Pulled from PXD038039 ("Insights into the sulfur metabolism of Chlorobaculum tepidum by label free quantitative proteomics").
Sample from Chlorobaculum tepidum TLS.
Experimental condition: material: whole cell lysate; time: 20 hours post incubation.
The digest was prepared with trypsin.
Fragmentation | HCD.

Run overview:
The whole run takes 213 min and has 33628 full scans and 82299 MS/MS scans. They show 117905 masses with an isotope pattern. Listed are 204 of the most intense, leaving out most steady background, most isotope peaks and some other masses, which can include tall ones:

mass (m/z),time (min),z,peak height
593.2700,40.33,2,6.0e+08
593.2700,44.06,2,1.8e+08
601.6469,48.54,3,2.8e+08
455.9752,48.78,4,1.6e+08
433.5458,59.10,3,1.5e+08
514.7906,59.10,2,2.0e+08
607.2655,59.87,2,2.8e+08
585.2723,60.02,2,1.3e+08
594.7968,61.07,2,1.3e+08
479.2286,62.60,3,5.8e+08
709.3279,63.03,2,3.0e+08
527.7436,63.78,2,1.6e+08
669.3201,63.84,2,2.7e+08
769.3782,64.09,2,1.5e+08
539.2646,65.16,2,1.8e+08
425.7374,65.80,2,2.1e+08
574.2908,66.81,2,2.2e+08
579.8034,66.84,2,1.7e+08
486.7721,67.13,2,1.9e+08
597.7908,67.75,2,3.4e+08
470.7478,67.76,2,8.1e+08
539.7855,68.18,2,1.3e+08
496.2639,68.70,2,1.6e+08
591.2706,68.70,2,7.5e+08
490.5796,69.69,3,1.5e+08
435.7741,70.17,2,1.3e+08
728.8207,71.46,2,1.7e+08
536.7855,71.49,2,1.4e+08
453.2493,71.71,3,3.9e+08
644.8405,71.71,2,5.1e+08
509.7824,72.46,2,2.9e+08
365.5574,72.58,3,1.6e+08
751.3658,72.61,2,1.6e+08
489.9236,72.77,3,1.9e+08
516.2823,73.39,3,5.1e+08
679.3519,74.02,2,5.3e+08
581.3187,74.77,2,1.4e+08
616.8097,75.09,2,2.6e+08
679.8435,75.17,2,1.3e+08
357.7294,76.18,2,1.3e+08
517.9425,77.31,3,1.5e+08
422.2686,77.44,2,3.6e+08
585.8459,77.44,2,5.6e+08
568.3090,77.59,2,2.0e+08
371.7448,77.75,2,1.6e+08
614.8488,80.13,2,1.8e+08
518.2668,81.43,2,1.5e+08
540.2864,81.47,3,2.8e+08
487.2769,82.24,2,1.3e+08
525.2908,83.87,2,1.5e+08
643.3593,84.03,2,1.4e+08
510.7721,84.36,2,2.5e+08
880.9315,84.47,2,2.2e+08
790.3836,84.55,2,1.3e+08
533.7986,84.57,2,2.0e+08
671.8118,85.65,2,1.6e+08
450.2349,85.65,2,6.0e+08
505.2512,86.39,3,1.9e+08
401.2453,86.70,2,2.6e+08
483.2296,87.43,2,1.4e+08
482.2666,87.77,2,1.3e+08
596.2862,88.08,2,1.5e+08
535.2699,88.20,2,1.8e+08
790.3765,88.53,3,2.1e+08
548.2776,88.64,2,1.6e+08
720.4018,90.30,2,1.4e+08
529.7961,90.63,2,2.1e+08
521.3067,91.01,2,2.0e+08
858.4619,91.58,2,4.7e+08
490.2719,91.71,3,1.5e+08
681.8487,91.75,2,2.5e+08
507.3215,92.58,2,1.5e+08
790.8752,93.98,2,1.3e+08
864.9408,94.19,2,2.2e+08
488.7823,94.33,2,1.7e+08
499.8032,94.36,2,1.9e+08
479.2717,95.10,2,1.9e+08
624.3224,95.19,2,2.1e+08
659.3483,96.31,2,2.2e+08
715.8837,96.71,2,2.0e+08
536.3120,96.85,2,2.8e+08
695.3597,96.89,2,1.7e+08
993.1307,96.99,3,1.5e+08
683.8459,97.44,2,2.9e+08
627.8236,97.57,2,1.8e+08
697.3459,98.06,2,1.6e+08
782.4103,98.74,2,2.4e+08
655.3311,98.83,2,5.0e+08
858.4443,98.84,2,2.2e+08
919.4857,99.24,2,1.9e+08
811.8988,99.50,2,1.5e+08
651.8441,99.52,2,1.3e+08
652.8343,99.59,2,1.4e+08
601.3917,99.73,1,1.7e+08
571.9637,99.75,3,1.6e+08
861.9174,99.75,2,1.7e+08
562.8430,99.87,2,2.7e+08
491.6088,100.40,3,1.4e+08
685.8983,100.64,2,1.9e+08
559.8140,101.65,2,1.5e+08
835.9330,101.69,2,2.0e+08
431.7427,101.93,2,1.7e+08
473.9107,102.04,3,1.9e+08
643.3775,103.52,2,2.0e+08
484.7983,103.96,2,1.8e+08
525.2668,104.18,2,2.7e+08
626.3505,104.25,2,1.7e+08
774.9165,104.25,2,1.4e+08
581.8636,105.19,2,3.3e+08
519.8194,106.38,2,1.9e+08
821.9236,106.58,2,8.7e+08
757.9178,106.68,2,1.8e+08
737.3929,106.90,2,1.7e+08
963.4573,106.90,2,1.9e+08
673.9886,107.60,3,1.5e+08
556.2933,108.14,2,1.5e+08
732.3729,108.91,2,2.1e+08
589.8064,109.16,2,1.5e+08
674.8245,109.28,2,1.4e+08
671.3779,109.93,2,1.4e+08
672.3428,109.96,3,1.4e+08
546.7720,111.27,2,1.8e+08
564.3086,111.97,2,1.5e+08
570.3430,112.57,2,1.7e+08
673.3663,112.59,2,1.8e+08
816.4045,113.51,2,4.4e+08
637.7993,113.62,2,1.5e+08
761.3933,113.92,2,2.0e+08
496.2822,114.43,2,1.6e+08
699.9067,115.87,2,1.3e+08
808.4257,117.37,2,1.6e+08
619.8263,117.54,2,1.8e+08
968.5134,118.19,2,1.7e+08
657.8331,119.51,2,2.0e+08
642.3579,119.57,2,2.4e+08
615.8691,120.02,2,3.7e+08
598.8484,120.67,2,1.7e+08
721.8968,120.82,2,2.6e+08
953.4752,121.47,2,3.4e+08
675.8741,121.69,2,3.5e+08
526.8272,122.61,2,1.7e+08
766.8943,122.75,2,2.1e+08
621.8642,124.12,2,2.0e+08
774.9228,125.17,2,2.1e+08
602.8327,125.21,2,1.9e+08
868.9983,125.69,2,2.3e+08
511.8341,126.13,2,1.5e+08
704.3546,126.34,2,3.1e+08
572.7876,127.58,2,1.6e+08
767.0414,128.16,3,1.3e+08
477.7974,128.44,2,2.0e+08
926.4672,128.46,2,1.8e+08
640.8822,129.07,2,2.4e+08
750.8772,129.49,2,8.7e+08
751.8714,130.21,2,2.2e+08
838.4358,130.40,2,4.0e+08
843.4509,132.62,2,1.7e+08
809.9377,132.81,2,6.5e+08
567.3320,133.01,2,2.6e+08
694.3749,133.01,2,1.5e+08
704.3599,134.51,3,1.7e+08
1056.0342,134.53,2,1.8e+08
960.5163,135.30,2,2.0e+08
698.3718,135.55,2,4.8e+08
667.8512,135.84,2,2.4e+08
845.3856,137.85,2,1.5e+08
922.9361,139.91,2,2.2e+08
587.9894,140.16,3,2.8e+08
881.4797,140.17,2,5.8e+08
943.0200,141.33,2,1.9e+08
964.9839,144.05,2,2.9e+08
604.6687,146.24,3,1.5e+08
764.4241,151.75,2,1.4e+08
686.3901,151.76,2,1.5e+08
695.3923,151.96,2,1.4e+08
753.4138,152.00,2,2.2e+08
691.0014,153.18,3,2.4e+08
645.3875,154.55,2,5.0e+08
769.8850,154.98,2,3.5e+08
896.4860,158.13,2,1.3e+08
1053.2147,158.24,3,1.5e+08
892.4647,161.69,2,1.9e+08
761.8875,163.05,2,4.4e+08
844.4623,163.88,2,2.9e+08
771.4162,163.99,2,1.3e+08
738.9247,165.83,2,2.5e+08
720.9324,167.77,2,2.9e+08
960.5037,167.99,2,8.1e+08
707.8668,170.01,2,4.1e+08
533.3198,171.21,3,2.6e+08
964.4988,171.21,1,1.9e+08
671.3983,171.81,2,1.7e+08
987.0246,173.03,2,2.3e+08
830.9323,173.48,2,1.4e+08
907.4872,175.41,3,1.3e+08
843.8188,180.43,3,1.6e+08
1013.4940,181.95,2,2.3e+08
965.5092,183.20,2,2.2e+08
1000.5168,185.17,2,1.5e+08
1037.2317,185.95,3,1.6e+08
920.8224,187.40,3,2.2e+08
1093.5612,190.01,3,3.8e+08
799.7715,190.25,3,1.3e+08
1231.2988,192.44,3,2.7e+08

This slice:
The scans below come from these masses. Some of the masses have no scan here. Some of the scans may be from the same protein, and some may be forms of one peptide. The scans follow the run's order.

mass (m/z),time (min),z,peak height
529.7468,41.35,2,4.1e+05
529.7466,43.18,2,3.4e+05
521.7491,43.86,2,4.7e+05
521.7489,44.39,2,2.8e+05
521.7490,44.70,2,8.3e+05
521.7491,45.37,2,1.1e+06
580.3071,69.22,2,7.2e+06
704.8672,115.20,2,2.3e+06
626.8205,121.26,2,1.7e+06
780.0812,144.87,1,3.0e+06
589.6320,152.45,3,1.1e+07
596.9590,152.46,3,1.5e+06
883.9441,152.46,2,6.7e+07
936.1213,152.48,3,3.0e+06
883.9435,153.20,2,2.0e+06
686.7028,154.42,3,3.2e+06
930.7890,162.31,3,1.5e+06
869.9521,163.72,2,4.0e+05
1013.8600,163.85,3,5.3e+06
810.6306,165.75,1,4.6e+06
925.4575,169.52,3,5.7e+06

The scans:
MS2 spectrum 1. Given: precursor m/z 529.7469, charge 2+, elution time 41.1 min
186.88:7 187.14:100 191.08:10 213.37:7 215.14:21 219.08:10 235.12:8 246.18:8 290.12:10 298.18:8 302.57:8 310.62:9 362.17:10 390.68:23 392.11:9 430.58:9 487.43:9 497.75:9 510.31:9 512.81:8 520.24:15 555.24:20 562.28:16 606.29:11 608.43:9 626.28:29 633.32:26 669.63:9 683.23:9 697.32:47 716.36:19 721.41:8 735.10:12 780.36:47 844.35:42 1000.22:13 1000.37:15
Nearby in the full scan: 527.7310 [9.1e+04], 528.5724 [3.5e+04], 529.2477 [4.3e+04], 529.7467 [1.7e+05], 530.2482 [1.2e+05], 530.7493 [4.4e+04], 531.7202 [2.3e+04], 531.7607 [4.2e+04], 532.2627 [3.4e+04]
Peptide candidates:
- TLM[Oxidation]AASSM[Oxidation]SK, 0.90
Peak annotations: 555.24 -> y5; 626.28 -> y6; 697.32 -> y7; 844.35 -> y8; 215.14 -> b2; 362.17 -> b3; 562.28 -> y6-CH4SO; 633.32 -> y7-CH4SO; 780.36 -> y8-CH4SO; 298.18 -> b3-CH4SO; 187.14 -> a2; 497.75 -> precursor-CH4SO 2+; 191.08 -> M[Oxidation]A-CO internal; 219.08 -> M[Oxidation]A internal; 290.12 -> M[Oxidation]AA internal

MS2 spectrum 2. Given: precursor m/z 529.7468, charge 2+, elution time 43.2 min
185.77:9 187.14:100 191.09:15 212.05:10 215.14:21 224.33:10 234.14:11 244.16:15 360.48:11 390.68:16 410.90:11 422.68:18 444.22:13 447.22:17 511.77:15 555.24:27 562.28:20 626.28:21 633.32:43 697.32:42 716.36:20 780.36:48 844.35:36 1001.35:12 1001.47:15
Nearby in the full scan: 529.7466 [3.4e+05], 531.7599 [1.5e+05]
The same precursor as scan 1, but 2 min later. Shared peaks include that scan's b2, y5, y6, y7 and y8.
Peptide candidates:
- TLM[Oxidation]AASSM[Oxidation]SK, 0.99
Peak annotations: 234.14 -> y2; 555.24 -> y5; 626.28 -> y6; 697.32 -> y7; 844.35 -> y8; 422.68 -> y8 2+; 215.14 -> b2; 562.28 -> y6-CH4SO; 633.32 -> y7-CH4SO; 780.36 -> y8-CH4SO; 390.68 -> y8-CH4SO 2+; 187.14 -> a2

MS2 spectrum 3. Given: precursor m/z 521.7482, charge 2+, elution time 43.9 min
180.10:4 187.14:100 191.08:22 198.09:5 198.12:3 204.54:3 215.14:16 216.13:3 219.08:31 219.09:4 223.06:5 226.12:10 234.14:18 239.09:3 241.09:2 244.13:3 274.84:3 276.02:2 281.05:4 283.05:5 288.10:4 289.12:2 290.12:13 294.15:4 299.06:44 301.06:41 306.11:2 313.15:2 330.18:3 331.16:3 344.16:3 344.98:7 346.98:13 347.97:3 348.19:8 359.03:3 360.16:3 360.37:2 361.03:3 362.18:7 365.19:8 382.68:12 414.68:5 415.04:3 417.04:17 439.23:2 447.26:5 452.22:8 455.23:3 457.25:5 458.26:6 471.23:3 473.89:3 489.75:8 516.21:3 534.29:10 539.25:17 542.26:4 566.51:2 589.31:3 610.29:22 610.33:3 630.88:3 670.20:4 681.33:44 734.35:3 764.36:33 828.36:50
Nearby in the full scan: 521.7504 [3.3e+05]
Against scan 2, the neutral mass is about 16.00 Da lighter. Shared peaks include scan 2's b2 and y2. Moved by the same mass, divided by the ion's charge: scan 2's y5 to 539.25, y6 to 610.29, y7 to 681.33, y8 to 828.36, y8 2+ to 414.68.
Peptide candidates:
- TLM[Oxidation]AASSMSK, 0.99
Peak annotations: 234.14 -> y2; 365.19 -> y3; 452.22 -> y4; 539.25 -> y5; 610.29 -> y6; 681.33 -> y7; 828.36 -> y8; 414.68 -> y8 2+; 471.23 -> y9 2+; 215.14 -> b2; 362.18 -> b3; 216.13 -> y2-H2O; 764.36 -> y8-CH4SO; 382.68 -> y8-CH4SO 2+; 439.23 -> y9-CH4SO 2+; 344.16 -> b3-H2O; 187.14 -> a2; 489.75 -> precursor-CH4SO 2+; 191.08 -> M[Oxidation]A-CO internal; 219.08 -> M[Oxidation]A internal; 288.10 -> SSM-H2O internal; 290.12 -> M[Oxidation]AA internal; 306.11 -> SSM internal

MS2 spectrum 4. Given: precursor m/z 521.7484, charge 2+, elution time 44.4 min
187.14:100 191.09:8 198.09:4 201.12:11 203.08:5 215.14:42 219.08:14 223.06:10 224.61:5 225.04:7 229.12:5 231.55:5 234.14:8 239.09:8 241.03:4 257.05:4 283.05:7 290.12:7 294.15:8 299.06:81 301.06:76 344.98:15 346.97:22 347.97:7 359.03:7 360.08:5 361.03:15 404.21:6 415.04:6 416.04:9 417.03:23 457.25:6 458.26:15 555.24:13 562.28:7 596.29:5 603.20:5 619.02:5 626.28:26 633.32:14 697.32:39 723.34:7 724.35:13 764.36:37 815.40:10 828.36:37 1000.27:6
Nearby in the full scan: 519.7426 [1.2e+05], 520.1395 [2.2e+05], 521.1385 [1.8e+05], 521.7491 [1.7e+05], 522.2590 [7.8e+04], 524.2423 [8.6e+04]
Same precursor as scan 3. A modification may sit on another residue here, which would move the fragments between the two sites. Shared peaks include scan 3's b2, y2 and y8.
Peptide candidates:
- TLMAASSM[Oxidation]SK, 0.99
Peak annotations: 234.14 -> y2; 555.24 -> y5; 626.28 -> y6; 697.32 -> y7; 828.36 -> y8; 215.14 -> b2; 404.21 -> y4-CH4SO; 562.28 -> y6-CH4SO; 633.32 -> y7-CH4SO; 764.36 -> y8-CH4SO; 187.14 -> a2

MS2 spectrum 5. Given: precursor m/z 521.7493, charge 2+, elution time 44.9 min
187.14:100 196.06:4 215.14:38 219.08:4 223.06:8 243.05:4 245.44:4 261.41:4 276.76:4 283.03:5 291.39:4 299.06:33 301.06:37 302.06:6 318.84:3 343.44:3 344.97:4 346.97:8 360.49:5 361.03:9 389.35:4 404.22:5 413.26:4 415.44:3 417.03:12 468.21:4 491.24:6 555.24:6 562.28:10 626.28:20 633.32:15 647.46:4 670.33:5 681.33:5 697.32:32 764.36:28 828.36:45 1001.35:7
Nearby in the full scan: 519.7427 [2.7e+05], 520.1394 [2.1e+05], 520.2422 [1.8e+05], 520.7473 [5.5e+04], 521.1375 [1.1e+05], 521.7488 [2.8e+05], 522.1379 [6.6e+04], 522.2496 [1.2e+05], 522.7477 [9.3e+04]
Same precursor as scan 4. Recurring here: scan 4's b2, y5, y6, y7 and y8.
Peptide candidates:
- TLMAASSM[Oxidation]SK, 0.99
Peak annotations: 468.21 -> y4; 555.24 -> y5; 626.28 -> y6; 697.32 -> y7; 828.36 -> y8; 215.14 -> b2; 404.22 -> y4-CH4SO; 491.24 -> y5-CH4SO; 562.28 -> y6-CH4SO; 633.32 -> y7-CH4SO; 764.36 -> y8-CH4SO; 187.14 -> a2

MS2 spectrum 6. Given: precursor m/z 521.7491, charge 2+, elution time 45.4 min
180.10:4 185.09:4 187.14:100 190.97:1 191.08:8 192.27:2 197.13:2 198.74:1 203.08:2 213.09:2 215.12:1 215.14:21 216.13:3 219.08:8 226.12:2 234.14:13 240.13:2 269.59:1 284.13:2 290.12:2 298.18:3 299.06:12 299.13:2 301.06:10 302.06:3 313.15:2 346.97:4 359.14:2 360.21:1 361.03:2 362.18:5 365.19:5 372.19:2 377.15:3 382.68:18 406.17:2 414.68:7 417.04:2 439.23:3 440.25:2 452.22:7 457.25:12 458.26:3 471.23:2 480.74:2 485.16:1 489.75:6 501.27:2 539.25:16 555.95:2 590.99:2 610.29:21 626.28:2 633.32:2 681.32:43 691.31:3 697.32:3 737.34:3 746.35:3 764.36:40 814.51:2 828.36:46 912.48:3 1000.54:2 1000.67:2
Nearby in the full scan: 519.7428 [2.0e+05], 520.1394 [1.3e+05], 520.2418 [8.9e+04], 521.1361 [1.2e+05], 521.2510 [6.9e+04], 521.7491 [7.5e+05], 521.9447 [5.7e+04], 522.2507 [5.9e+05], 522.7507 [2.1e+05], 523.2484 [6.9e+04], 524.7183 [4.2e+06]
The same precursor as scan 4. A modification may sit on another residue here, which would move the fragments between the two sites. The peaks in common include scan 4's b2, y2 and y8.
Peptide candidates:
- TLM[Oxidation]AASSMSK, 0.99
Peak annotations: 234.14 -> y2; 365.19 -> y3; 452.22 -> y4; 539.25 -> y5; 610.29 -> y6; 681.32 -> y7; 828.36 -> y8; 414.68 -> y8 2+; 471.23 -> y9 2+; 215.14 -> b2; 362.18 -> b3; 216.13 -> y2-H2O; 764.36 -> y8-CH4SO; 382.68 -> y8-CH4SO 2+; 406.17 -> y8-NH3 2+; 439.23 -> y9-CH4SO 2+; 197.13 -> b2-H2O; 298.18 -> b3-CH4SO; 440.25 -> b5-CH4SO; 187.14 -> a2; 489.75 -> precursor-CH4SO 2+; 191.08 -> M[Oxidation]A-CO internal; 219.08 -> M[Oxidation]A internal; 290.12 -> M[Oxidation]AA internal; 377.15 -> M[Oxidation]AAS internal

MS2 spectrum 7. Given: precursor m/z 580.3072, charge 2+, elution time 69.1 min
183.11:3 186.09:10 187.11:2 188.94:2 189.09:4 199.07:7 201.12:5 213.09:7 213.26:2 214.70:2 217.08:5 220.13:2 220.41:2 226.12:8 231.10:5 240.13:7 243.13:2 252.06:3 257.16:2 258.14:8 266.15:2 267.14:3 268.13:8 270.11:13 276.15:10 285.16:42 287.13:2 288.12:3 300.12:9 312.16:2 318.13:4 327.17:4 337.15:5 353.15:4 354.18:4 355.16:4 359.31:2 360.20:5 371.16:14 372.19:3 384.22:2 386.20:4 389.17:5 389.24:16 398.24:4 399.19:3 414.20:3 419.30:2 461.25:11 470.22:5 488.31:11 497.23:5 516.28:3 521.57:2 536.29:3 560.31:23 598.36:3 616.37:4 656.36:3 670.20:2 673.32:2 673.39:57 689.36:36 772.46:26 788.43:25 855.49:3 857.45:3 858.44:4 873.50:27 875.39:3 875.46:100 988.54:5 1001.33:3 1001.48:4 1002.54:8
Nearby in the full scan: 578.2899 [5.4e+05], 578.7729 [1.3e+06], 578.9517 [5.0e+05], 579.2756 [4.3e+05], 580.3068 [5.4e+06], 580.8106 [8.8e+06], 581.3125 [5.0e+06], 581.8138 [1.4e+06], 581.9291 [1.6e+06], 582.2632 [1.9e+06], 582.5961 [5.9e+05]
Peptide candidates:
- NGISVEVTGQR, 0.99
Peak annotations: 360.20 -> y3; 461.25 -> y4; 560.31 -> y5; 689.36 -> y6; 788.43 -> y7; 875.46 -> y8; 988.54 -> y9; 285.16 -> b3; 372.19 -> b4; 386.20 -> y7-NH3 2+; 267.14 -> b3-H2O; 268.13 -> b3-NH3; 354.18 -> b4-H2O; 355.16 -> b4-NH3; 257.16 -> a3; 183.11 -> IS-H2O internal; 186.09 -> GQ internal; 187.11 -> SV internal; 201.12 -> IS internal; 240.13 -> GIS-H2O internal; 258.14 -> GIS internal; 287.13 -> TGQ internal
Further peaks fit a co-eluting peptide: ASETVGQVLEK/2 at m/z 580.81, with 276.15 -> y2; 288.12 -> b3; 389.17 -> b4; 389.24 -> y3; 488.31 -> y4; 616.37 -> y5; 673.39 -> y6; 772.46 -> y7; 873.50 -> y8; 1002.54 -> y9

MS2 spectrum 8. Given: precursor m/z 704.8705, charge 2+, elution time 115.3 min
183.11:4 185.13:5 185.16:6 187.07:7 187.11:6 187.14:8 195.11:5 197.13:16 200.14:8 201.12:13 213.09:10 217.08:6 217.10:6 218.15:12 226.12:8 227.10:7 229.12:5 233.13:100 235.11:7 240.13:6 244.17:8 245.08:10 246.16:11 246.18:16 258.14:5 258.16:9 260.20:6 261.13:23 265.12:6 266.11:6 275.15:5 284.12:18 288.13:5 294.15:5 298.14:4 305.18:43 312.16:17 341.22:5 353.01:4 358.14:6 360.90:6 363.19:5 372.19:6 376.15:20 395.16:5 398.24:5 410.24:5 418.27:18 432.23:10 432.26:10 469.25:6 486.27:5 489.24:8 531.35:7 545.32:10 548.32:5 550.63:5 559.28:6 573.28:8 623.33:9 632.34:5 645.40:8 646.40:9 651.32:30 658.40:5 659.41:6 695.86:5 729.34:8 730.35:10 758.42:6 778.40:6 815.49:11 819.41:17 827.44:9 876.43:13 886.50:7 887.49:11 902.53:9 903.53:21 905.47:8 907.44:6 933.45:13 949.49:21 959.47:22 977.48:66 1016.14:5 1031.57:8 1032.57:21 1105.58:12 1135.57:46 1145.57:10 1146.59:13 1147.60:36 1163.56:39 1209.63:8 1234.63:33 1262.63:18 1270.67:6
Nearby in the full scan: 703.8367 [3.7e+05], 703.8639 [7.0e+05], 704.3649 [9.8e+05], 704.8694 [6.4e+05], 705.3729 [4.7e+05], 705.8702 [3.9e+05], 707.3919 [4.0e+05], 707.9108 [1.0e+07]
Peptide candidates:
- RYPSFPAGTWVK, 0.99
Peak annotations: 246.18 -> y2; 432.26 -> y3; 758.42 -> y7; 651.32 -> b5; 819.41 -> b7; 876.43 -> b8; 977.48 -> b9; 489.24 -> b9 2+; 1163.56 -> b10; 1262.63 -> b11; 1234.63 -> y11-H2O; 959.47 -> b9-H2O; 573.28 -> b10-H2O 2+; 623.33 -> a5; 949.49 -> a9; 1135.57 -> a10; 695.86 -> precursor-H2O 2+; 226.12 -> PAG internal
Further peaks fit a co-eluting peptide: M[Oxidation]LDESGLNLISAK/2 at m/z 703.86, with 218.15 -> y2; 261.13 -> b2; 305.18 -> y3; 376.15 -> b3; 418.27 -> y4; 531.35 -> y5; 645.40 -> y6; 815.49 -> y8; 902.53 -> y9; 1031.57 -> y10

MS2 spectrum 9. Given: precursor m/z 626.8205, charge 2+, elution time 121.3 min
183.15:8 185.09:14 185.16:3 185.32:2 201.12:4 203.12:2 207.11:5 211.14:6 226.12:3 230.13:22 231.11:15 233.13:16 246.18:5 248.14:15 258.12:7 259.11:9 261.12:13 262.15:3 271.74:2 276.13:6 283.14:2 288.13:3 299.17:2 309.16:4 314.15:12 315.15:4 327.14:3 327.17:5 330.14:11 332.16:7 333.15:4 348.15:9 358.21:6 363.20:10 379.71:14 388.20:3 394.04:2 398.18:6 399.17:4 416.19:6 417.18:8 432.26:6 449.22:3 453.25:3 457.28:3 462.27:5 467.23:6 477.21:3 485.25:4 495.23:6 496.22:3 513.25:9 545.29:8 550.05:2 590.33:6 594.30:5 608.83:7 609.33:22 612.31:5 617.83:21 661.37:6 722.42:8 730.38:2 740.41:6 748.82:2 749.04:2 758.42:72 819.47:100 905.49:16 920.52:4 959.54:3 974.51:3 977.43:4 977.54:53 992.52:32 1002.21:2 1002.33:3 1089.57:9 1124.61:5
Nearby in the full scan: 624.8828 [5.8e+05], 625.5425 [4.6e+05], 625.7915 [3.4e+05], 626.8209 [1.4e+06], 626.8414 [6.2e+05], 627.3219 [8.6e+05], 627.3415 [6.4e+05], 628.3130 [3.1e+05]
Relative to scan 8, this peptide measures about 156.10 Da lighter. Shared peaks include scan 8's y2, y3 and y7.
Peptide candidates:
- YPSFPAGTWVK, 0.99
Peak annotations: 246.18 -> y2; 432.26 -> y3; 590.33 -> y5; 661.37 -> y6; 758.42 -> y7; 379.71 -> y7 2+; 905.49 -> y8; 453.25 -> y8 2+; 992.52 -> y9; 1089.57 -> y10; 545.29 -> y10 2+; 261.12 -> b2; 348.15 -> b3; 740.41 -> y7-H2O; 974.51 -> y9-H2O; 330.14 -> b3-H2O; 477.21 -> b4-H2O; 233.13 -> a2; 226.12 -> PAG internal; 314.15 -> PSF-H2O internal; 327.17 -> PAGT internal; 332.16 -> PSF internal; 416.19 -> AGTW internal; 513.25 -> PAGTW internal; 612.31 -> PAGTWV internal
Further peaks fit a co-eluting peptide: QFGTPLFVTSR/2 at m/z 626.84, with 262.15 -> y2; 276.13 -> b2; 333.15 -> b3; 363.20 -> y3; 462.27 -> y4; 609.33 -> y5; 722.42 -> y6; 819.47 -> y7; 920.52 -> y8; 977.54 -> y9; 1124.61 -> y10

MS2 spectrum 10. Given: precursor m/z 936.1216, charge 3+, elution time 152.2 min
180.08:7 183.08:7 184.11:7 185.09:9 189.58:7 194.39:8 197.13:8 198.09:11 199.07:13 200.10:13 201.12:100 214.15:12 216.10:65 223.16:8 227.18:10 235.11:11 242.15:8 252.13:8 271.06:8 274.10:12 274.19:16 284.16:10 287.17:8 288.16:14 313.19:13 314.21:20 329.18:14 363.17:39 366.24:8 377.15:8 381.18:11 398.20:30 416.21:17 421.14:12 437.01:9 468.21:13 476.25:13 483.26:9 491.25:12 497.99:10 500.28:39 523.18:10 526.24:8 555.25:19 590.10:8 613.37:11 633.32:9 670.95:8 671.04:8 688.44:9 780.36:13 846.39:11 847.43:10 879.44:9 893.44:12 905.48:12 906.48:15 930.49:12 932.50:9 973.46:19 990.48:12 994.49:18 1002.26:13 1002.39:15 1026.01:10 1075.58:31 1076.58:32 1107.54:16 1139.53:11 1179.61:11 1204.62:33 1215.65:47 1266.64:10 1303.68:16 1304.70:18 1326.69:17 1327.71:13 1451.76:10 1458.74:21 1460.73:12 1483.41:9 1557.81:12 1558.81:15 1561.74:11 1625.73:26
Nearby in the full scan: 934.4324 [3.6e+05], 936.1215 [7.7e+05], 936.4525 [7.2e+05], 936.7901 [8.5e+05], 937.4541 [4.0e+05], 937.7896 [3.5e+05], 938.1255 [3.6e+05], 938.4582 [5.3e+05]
Peptide candidates:
- SLSQIYAQLIDDESGKTLM[Oxidation]AASSM[Oxidation]SK, 0.90
Peak annotations: 381.18 -> y3; 468.21 -> y4; 555.25 -> y5; 1139.53 -> y21 2+; 201.12 -> b2; 288.16 -> b3; 416.21 -> b4; 363.17 -> y3-H2O; 491.25 -> y5-CH4SO; 633.32 -> y7-CH4SO; 780.36 -> y8-CH4SO; 893.44 -> y9-CH4SO; 994.49 -> y10-CH4SO; 1179.61 -> y12-CH4SO; 1266.64 -> y13-CH4SO; 1625.73 -> y16-CH4SO; 1107.54 -> y21-CH4SO 2+; 398.20 -> b4-H2O; 274.10 -> ESG internal; 287.17 -> GKT internal; 313.19 -> AQL internal; 329.18 -> LSQ internal; 476.25 -> QIYA internal

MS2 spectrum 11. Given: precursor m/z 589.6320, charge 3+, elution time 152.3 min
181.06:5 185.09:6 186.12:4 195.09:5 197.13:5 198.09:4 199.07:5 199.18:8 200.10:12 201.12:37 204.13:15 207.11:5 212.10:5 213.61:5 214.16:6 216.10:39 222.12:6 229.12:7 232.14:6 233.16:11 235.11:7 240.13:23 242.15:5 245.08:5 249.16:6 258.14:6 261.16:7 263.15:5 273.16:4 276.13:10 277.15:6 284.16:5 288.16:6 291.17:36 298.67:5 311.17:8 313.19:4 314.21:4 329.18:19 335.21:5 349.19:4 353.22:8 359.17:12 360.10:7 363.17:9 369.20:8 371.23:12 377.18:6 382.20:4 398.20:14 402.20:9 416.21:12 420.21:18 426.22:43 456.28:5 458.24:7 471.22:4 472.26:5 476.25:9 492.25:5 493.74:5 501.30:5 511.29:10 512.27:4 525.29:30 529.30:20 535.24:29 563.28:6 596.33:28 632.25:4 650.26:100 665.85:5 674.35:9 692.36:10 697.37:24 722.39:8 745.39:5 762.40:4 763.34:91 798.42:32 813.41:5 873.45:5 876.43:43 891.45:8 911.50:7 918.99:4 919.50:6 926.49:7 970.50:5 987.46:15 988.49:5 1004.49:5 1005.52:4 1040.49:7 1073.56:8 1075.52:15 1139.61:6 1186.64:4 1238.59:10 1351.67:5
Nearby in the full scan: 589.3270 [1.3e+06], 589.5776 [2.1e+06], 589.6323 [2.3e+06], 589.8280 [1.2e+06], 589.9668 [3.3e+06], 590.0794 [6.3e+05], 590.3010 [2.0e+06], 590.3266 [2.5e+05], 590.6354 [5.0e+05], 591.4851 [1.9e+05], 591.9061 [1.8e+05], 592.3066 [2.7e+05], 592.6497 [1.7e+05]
Relative to scan 10, the neutral mass is about 1039.47 Da lighter. The peaks in common include that scan's b2, b3 and b4.
Peptide candidates:
- SLSQIYAQLIDDESGK, 0.99
Peak annotations: 204.13 -> y2; 291.17 -> y3; 420.21 -> y4; 535.24 -> y5; 650.26 -> y6; 763.34 -> y7; 876.43 -> y8; 1004.49 -> y9; 1075.52 -> y10; 1238.59 -> y11; 1351.67 -> y12; 201.12 -> b2; 288.16 -> b3; 416.21 -> b4; 529.30 -> b5; 692.36 -> b6; 891.45 -> b8; 186.12 -> y2-H2O; 273.16 -> y3-H2O; 402.20 -> y4-H2O; 632.25 -> y6-H2O; 987.46 -> y9-NH3; 493.74 -> y9-H2O 2+; 398.20 -> b4-H2O; 511.29 -> b5-H2O; 512.27 -> b5-NH3; 674.35 -> b6-H2O; 745.39 -> b7-H2O; 873.45 -> b8-H2O; 501.30 -> a5; 198.09 -> SQ-H2O internal; 200.10 -> AQ internal; 207.11 -> YA-CO internal; 214.16 -> QI-CO internal; 216.10 -> SQ internal; 229.12 -> ID internal; 235.11 -> YA internal; 242.15 -> QI internal; 245.08 -> DE internal; 249.16 -> IY-CO internal; 277.15 -> IY internal; 311.17 -> LSQ-H2O internal; 313.19 -> AQL internal; 329.18 -> LSQ internal; 360.10 -> DDE internal; 363.17 -> YAQ internal; 476.25 -> QIYA internal; 492.25 -> SQIY internal
Further peaks fit a co-eluting peptide: EKLFGGGDALKVDLITTAVGHGR/4 at m/z 589.33, with 232.14 -> y2; 258.14 -> b2; 369.20 -> y3; 371.23 -> b3; 426.22 -> y4; 525.29 -> y5; 596.33 -> y6; 697.37 -> y7; 798.42 -> y8; 911.50 -> y9; 1139.61 -> y11

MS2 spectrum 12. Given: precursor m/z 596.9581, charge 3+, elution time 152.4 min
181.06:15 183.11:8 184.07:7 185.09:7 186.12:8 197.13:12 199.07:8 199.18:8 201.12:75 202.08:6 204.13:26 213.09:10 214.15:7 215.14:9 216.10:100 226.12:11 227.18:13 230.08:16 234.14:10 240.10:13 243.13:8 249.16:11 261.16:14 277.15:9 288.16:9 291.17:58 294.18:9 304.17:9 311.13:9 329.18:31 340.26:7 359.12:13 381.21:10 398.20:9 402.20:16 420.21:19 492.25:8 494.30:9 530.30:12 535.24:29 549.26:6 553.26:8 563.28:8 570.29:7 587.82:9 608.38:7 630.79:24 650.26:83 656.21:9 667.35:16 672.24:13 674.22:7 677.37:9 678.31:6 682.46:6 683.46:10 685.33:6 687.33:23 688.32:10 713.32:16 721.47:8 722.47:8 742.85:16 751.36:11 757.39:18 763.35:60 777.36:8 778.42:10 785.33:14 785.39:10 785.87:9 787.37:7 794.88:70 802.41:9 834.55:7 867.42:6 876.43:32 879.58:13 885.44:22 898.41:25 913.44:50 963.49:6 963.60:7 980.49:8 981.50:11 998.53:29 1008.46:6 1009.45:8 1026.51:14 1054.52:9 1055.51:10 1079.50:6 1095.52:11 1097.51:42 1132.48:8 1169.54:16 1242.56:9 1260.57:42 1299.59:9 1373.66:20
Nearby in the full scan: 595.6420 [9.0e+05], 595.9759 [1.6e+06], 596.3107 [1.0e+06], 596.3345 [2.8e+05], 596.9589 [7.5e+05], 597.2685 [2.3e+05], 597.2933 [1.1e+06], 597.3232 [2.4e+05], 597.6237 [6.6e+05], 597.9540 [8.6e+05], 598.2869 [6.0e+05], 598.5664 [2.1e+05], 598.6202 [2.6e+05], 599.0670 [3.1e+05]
Peptide candidates: unidentified

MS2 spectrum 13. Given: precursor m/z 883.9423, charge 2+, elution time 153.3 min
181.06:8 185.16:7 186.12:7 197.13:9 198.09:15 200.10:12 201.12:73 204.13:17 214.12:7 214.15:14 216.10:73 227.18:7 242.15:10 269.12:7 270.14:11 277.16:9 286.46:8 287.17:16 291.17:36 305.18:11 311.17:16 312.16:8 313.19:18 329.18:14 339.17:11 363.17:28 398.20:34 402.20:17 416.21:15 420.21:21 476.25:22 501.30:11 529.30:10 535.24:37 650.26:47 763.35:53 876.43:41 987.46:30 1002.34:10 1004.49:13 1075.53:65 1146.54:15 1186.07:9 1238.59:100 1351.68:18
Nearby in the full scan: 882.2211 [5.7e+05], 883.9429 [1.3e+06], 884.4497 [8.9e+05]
Same neutral mass as scan 11, in a different charge state. The peaks in common include scan 11's y5, y6, y7, y8, y9, y10, y11 and y12.
Peptide candidates:
- SLSQIYAQLIDDESGK, 0.98
Peak annotations: 204.13 -> y2; 291.17 -> y3; 420.21 -> y4; 535.24 -> y5; 650.26 -> y6; 763.35 -> y7; 876.43 -> y8; 1004.49 -> y9; 1075.53 -> y10; 1238.59 -> y11; 1351.68 -> y12; 201.12 -> b2; 416.21 -> b4; 529.30 -> b5; 186.12 -> y2-H2O; 402.20 -> y4-H2O; 987.46 -> y9-NH3; 270.14 -> b3-H2O; 398.20 -> b4-H2O; 501.30 -> a5; 198.09 -> SQ-H2O internal; 200.10 -> AQ internal; 214.15 -> QI-CO internal; 216.10 -> SQ internal; 227.18 -> LI internal; 242.15 -> QI internal; 277.16 -> IY internal; 311.17 -> LSQ-H2O internal; 313.19 -> AQL internal; 329.18 -> LSQ internal; 363.17 -> YAQ internal; 476.25 -> QIYA internal

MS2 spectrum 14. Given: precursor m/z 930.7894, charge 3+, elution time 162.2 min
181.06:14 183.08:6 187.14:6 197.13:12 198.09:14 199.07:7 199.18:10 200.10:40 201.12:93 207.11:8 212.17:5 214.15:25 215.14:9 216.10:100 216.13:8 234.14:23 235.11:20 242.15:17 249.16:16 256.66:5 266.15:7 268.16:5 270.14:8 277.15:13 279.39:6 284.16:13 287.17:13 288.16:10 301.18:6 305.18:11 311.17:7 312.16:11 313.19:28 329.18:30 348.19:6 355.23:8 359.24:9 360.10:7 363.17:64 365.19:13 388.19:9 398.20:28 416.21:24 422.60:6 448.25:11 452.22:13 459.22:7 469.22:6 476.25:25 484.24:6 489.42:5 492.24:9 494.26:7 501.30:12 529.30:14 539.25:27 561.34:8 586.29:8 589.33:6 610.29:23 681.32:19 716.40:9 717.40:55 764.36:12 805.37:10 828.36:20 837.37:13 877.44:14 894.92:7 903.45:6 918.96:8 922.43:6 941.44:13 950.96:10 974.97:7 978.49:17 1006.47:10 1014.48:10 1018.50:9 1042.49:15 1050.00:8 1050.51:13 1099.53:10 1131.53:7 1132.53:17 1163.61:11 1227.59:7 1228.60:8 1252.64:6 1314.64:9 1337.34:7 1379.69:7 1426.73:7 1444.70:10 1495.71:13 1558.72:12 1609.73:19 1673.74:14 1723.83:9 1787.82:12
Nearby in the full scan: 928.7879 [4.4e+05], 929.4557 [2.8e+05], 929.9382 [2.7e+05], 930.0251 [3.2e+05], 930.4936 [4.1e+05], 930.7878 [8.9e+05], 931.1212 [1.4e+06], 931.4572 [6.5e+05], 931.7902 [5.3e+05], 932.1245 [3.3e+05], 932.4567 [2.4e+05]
Compared with scan 10, the neutral mass is about 16.00 Da lighter. Recurring here: that scan's b2, b3 and b4. Moved by the same mass, divided by the ion's charge: scan 10's y3 to 365.19, y4 to 452.22, y5 to 539.25, y21 2+ to 1131.53.
Peptide candidates:
- SLSQIYAQLIDDESGKTLM[Oxidation]AASSMSK, 0.99
Peak annotations: 234.14 -> y2; 365.19 -> y3; 452.22 -> y4; 539.25 -> y5; 610.29 -> y6; 681.32 -> y7; 828.36 -> y8; 941.44 -> y9; 1042.49 -> y10; 1227.59 -> y12; 1314.64 -> y13; 1558.72 -> y15; 1673.74 -> y16; 837.37 -> y16 2+; 1014.48 -> y19 2+; 1050.00 -> y20 2+; 1131.53 -> y21 2+; 201.12 -> b2; 288.16 -> b3; 416.21 -> b4; 529.30 -> b5; 216.13 -> y2-H2O; 764.36 -> y8-CH4SO; 978.49 -> y10-CH4SO; 1163.61 -> y12-CH4SO; 1379.69 -> y14-CH4SO; 1609.73 -> y16-CH4SO; 805.37 -> y16-CH4SO 2+; 1099.53 -> y21-CH4SO 2+; 270.14 -> b3-H2O; 398.20 -> b4-H2O; 501.30 -> a5; 287.17 -> GKT internal; 311.17 -> LSQ-H2O internal; 313.19 -> AQL internal; 329.18 -> LSQ internal; 348.19 -> IYA internal; 355.23 -> QLI internal; 360.10 -> DDE internal; 363.17 -> YAQ internal; 476.25 -> QIYA internal; 492.24 -> SQIY internal; 1050.51 -> y20 2+ iso1; 1228.60 -> y12 iso1

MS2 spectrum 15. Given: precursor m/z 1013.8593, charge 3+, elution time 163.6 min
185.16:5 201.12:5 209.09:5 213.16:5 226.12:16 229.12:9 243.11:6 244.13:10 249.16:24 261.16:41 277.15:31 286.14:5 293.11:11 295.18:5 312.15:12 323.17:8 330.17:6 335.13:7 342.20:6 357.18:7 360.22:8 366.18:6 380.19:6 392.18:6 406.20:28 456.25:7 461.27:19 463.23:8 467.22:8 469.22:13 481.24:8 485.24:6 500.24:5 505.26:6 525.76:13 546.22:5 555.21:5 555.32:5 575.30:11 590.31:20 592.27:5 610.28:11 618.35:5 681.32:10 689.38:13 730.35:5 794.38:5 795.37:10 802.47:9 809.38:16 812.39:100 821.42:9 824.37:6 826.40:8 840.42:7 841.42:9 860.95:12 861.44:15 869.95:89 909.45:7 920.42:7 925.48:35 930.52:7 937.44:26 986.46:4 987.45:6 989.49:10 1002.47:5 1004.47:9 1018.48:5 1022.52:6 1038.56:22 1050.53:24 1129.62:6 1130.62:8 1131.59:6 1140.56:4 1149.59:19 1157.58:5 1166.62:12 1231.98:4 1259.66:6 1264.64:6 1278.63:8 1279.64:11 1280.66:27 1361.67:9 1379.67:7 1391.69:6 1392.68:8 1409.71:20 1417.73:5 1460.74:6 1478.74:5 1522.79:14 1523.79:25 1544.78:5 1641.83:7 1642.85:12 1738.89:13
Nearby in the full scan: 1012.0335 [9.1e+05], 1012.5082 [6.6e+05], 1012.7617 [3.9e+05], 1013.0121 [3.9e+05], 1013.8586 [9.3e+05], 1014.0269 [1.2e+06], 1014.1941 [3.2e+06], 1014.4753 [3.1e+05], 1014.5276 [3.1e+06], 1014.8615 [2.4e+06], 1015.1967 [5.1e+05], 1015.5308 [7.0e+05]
Peptide candidates:
- GLVGEVDNGYIAIPPGAGTEAQQLVETVNK, 0.99
Peak annotations: 261.16 -> y2; 360.22 -> y3; 461.27 -> y4; 590.31 -> y5; 689.38 -> y6; 802.47 -> y7; 930.52 -> y8; 1129.62 -> y10; 1544.78 -> y15; 1641.83 -> y16; 821.42 -> y16 2+; 1738.89 -> y17; 869.95 -> y17 2+; 456.25 -> b5; 555.32 -> b6; 841.42 -> b9; 1004.47 -> b10; 244.13 -> y2-NH3; 860.95 -> y17-H2O 2+; 861.44 -> y17-NH3 2+; 824.37 -> b9-NH3; 986.46 -> b10-H2O; 987.45 -> b10-NH3; 1478.74 -> b15-NH3; 226.12 -> PGA internal; 286.14 -> VGE internal; 312.15 -> VET-H2O internal; 323.17 -> PPGA internal; 330.17 -> VET internal; 335.13 -> NGY internal; 342.20 -> LVE internal; 380.19 -> PPGAG internal; 481.24 -> PPGAGT internal; 1130.62 -> y10 iso1
Further peaks fit a co-eluting peptide: LYEVLENQIIPTFYER/2 at m/z 1014.03, with 277.15 -> b2; 406.20 -> b3; 467.22 -> y3; 505.26 -> b4; 618.35 -> b5; 812.39 -> y6; 925.48 -> y7; 989.49 -> b8; 1038.56 -> y8; 1166.62 -> y9; 1280.66 -> y10; 1409.71 -> y11; 1522.79 -> y12

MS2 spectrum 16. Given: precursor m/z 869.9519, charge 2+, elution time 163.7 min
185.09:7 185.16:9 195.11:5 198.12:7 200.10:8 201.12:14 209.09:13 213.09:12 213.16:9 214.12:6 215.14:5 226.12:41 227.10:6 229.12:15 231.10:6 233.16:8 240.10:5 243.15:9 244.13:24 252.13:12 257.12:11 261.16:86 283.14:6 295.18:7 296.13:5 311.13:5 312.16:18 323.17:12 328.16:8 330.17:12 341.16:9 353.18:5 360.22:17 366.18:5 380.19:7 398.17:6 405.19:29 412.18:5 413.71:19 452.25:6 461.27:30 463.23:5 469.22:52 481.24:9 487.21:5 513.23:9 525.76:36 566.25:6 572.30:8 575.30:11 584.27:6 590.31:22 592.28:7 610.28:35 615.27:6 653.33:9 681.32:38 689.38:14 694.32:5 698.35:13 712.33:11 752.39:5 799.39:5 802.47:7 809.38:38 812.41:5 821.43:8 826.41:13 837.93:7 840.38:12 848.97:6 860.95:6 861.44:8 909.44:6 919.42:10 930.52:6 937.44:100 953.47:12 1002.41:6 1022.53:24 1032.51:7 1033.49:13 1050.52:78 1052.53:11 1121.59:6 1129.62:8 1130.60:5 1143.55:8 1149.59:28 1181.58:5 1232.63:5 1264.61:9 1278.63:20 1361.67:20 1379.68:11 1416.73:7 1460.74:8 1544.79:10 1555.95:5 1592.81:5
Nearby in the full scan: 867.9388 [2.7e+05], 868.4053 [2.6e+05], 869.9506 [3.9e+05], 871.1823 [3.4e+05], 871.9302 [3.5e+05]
Against scan 15, the neutral mass is about 1300.67 Da lighter. Shared peaks include that scan's y4, y5, y6, y7, y8, y10, y15 and y16 2+.
Peptide candidates:
- PPGAGTEAQQLVETVNK, 0.99
Peak annotations: 261.16 -> y2; 360.22 -> y3; 461.27 -> y4; 590.31 -> y5; 689.38 -> y6; 802.47 -> y7; 930.52 -> y8; 1129.62 -> y10; 1416.73 -> y13; 1544.79 -> y15; 821.43 -> y16 2+; 195.11 -> b2; 252.13 -> b3; 323.17 -> b4; 380.19 -> b5; 481.24 -> b6; 610.28 -> b7; 681.32 -> b8; 809.38 -> b9; 937.44 -> b10; 1050.52 -> b11; 1149.59 -> b12; 1278.63 -> b13; 1379.68 -> b14; 1592.81 -> b16; 243.15 -> y2-H2O; 244.13 -> y2-NH3; 572.30 -> y5-H2O; 463.23 -> b6-H2O; 592.28 -> b7-H2O; 919.42 -> b10-H2O; 1032.51 -> b11-H2O; 1033.49 -> b11-NH3; 1361.67 -> b14-H2O; 1460.74 -> b15-H2O; 295.18 -> a4; 653.33 -> a8; 909.44 -> a10; 1022.53 -> a11; 1121.59 -> a12; 860.95 -> precursor-H2O 2+; 861.44 -> precursor-NH3 2+; 185.16 -> LV-CO internal; 200.10 -> AQ internal; 201.12 -> TV internal; 213.09 -> TE-H2O internal; 213.16 -> LV internal; 214.12 -> VN internal; 226.12 -> PGA internal; 229.12 -> VE internal; 231.10 -> TE internal; 257.12 -> QQ internal; 283.14 -> PGAG internal; 312.16 -> VET-H2O internal; 328.16 -> AQQ internal; 330.17 -> VET internal; 513.23 -> PGAGTE internal

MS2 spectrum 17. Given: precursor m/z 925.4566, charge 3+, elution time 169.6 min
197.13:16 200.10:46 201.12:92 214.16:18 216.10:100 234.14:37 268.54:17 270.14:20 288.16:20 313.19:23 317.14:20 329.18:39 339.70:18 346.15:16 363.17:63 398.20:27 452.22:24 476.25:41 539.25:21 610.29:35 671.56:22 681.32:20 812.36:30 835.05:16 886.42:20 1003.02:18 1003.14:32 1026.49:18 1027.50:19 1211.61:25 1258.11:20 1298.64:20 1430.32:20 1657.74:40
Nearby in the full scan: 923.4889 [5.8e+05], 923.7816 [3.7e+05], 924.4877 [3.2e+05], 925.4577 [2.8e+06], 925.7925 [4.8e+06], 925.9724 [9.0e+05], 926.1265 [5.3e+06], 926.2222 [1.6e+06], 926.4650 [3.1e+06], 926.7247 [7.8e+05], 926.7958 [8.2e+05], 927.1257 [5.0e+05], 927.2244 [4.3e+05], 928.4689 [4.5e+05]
Relative to scan 14, the neutral mass is about 16.00 Da lighter. The peaks in common include that scan's b2, b3, y2, y4, y5, y6 and y7. Moved by the same mass: that scan's y8 to 812.36, y10 to 1026.49, y12 to 1211.61, y13 to 1298.64, y16 to 1657.74.
Peptide candidates:
- SLSQIYAQLIDDESGKTLMAASSMSK, 0.90
Peak annotations: 234.14 -> y2; 452.22 -> y4; 539.25 -> y5; 610.29 -> y6; 681.32 -> y7; 812.36 -> y8; 1026.49 -> y10; 1211.61 -> y12; 1298.64 -> y13; 1657.74 -> y16; 201.12 -> b2; 288.16 -> b3; 270.14 -> b3-H2O; 398.20 -> b4-H2O; 200.10 -> AQ internal; 216.10 -> SQ internal; 313.19 -> AQL internal; 317.14 -> AASS internal; 329.18 -> LSQ internal; 363.17 -> YAQ internal; 476.25 -> QIYA internal; 1027.50 -> y10 iso1

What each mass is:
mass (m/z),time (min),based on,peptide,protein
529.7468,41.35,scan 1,TLM[Oxidation]AASSM[Oxidation]SK,rplR
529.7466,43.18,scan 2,TLM[Oxidation]AASSM[Oxidation]SK,rplR
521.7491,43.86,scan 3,TLM[Oxidation]AASSMSK,rplR
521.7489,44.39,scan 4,TLMAASSM[Oxidation]SK,rplR
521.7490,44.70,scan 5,TLMAASSM[Oxidation]SK,rplR
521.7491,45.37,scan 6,TLM[Oxidation]AASSMSK,rplR
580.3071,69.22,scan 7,NGISVEVTGQR,DUF1318 domain-containing protein (Q8KBR2)
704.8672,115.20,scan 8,RYPSFPAGTWVK,DUF1318 domain-containing protein (Q8KBR2)
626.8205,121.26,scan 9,YPSFPAGTWVK,DUF1318 domain-containing protein (Q8KBR2)
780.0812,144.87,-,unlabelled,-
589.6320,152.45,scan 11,SLSQIYAQLIDDESGK,rplR
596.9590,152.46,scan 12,unlabelled,-
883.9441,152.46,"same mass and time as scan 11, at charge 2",SLSQIYAQLIDDESGK,rplR
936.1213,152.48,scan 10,SLSQIYAQLIDDESGKTLM[Oxidation]AASSM[Oxidation]SK,rplR
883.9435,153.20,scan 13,SLSQIYAQLIDDESGK,rplR
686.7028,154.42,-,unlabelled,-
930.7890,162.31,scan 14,SLSQIYAQLIDDESGKTLM[Oxidation]AASSMSK,rplR
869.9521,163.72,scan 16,PPGAGTEAQQLVETVNK,DUF1318 domain-containing protein (Q8KBR2)
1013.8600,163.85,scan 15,GLVGEVDNGYIAIPPGAGTEAQQLVETVNK,DUF1318 domain-containing protein (Q8KBR2)
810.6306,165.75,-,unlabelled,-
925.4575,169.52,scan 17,SLSQIYAQLIDDESGKTLMAASSMSK,rplR

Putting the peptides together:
- Scans 1, 2, 3, 4, 5, 6, 10, 11, 13, 14 and 17: 3 peptides of Large ribosomal subunit protein uL18 (rplR, Q8KAI7). These scans cover residues 35-60 of its 119 residues.
- Scans 7, 8, 9, 15 and 16: 5 peptides of DUF1318 domain-containing protein (CT1722, Q8KBR2). These scans cover residues 42-71, 84-94 and 99-110 of its 118 residues.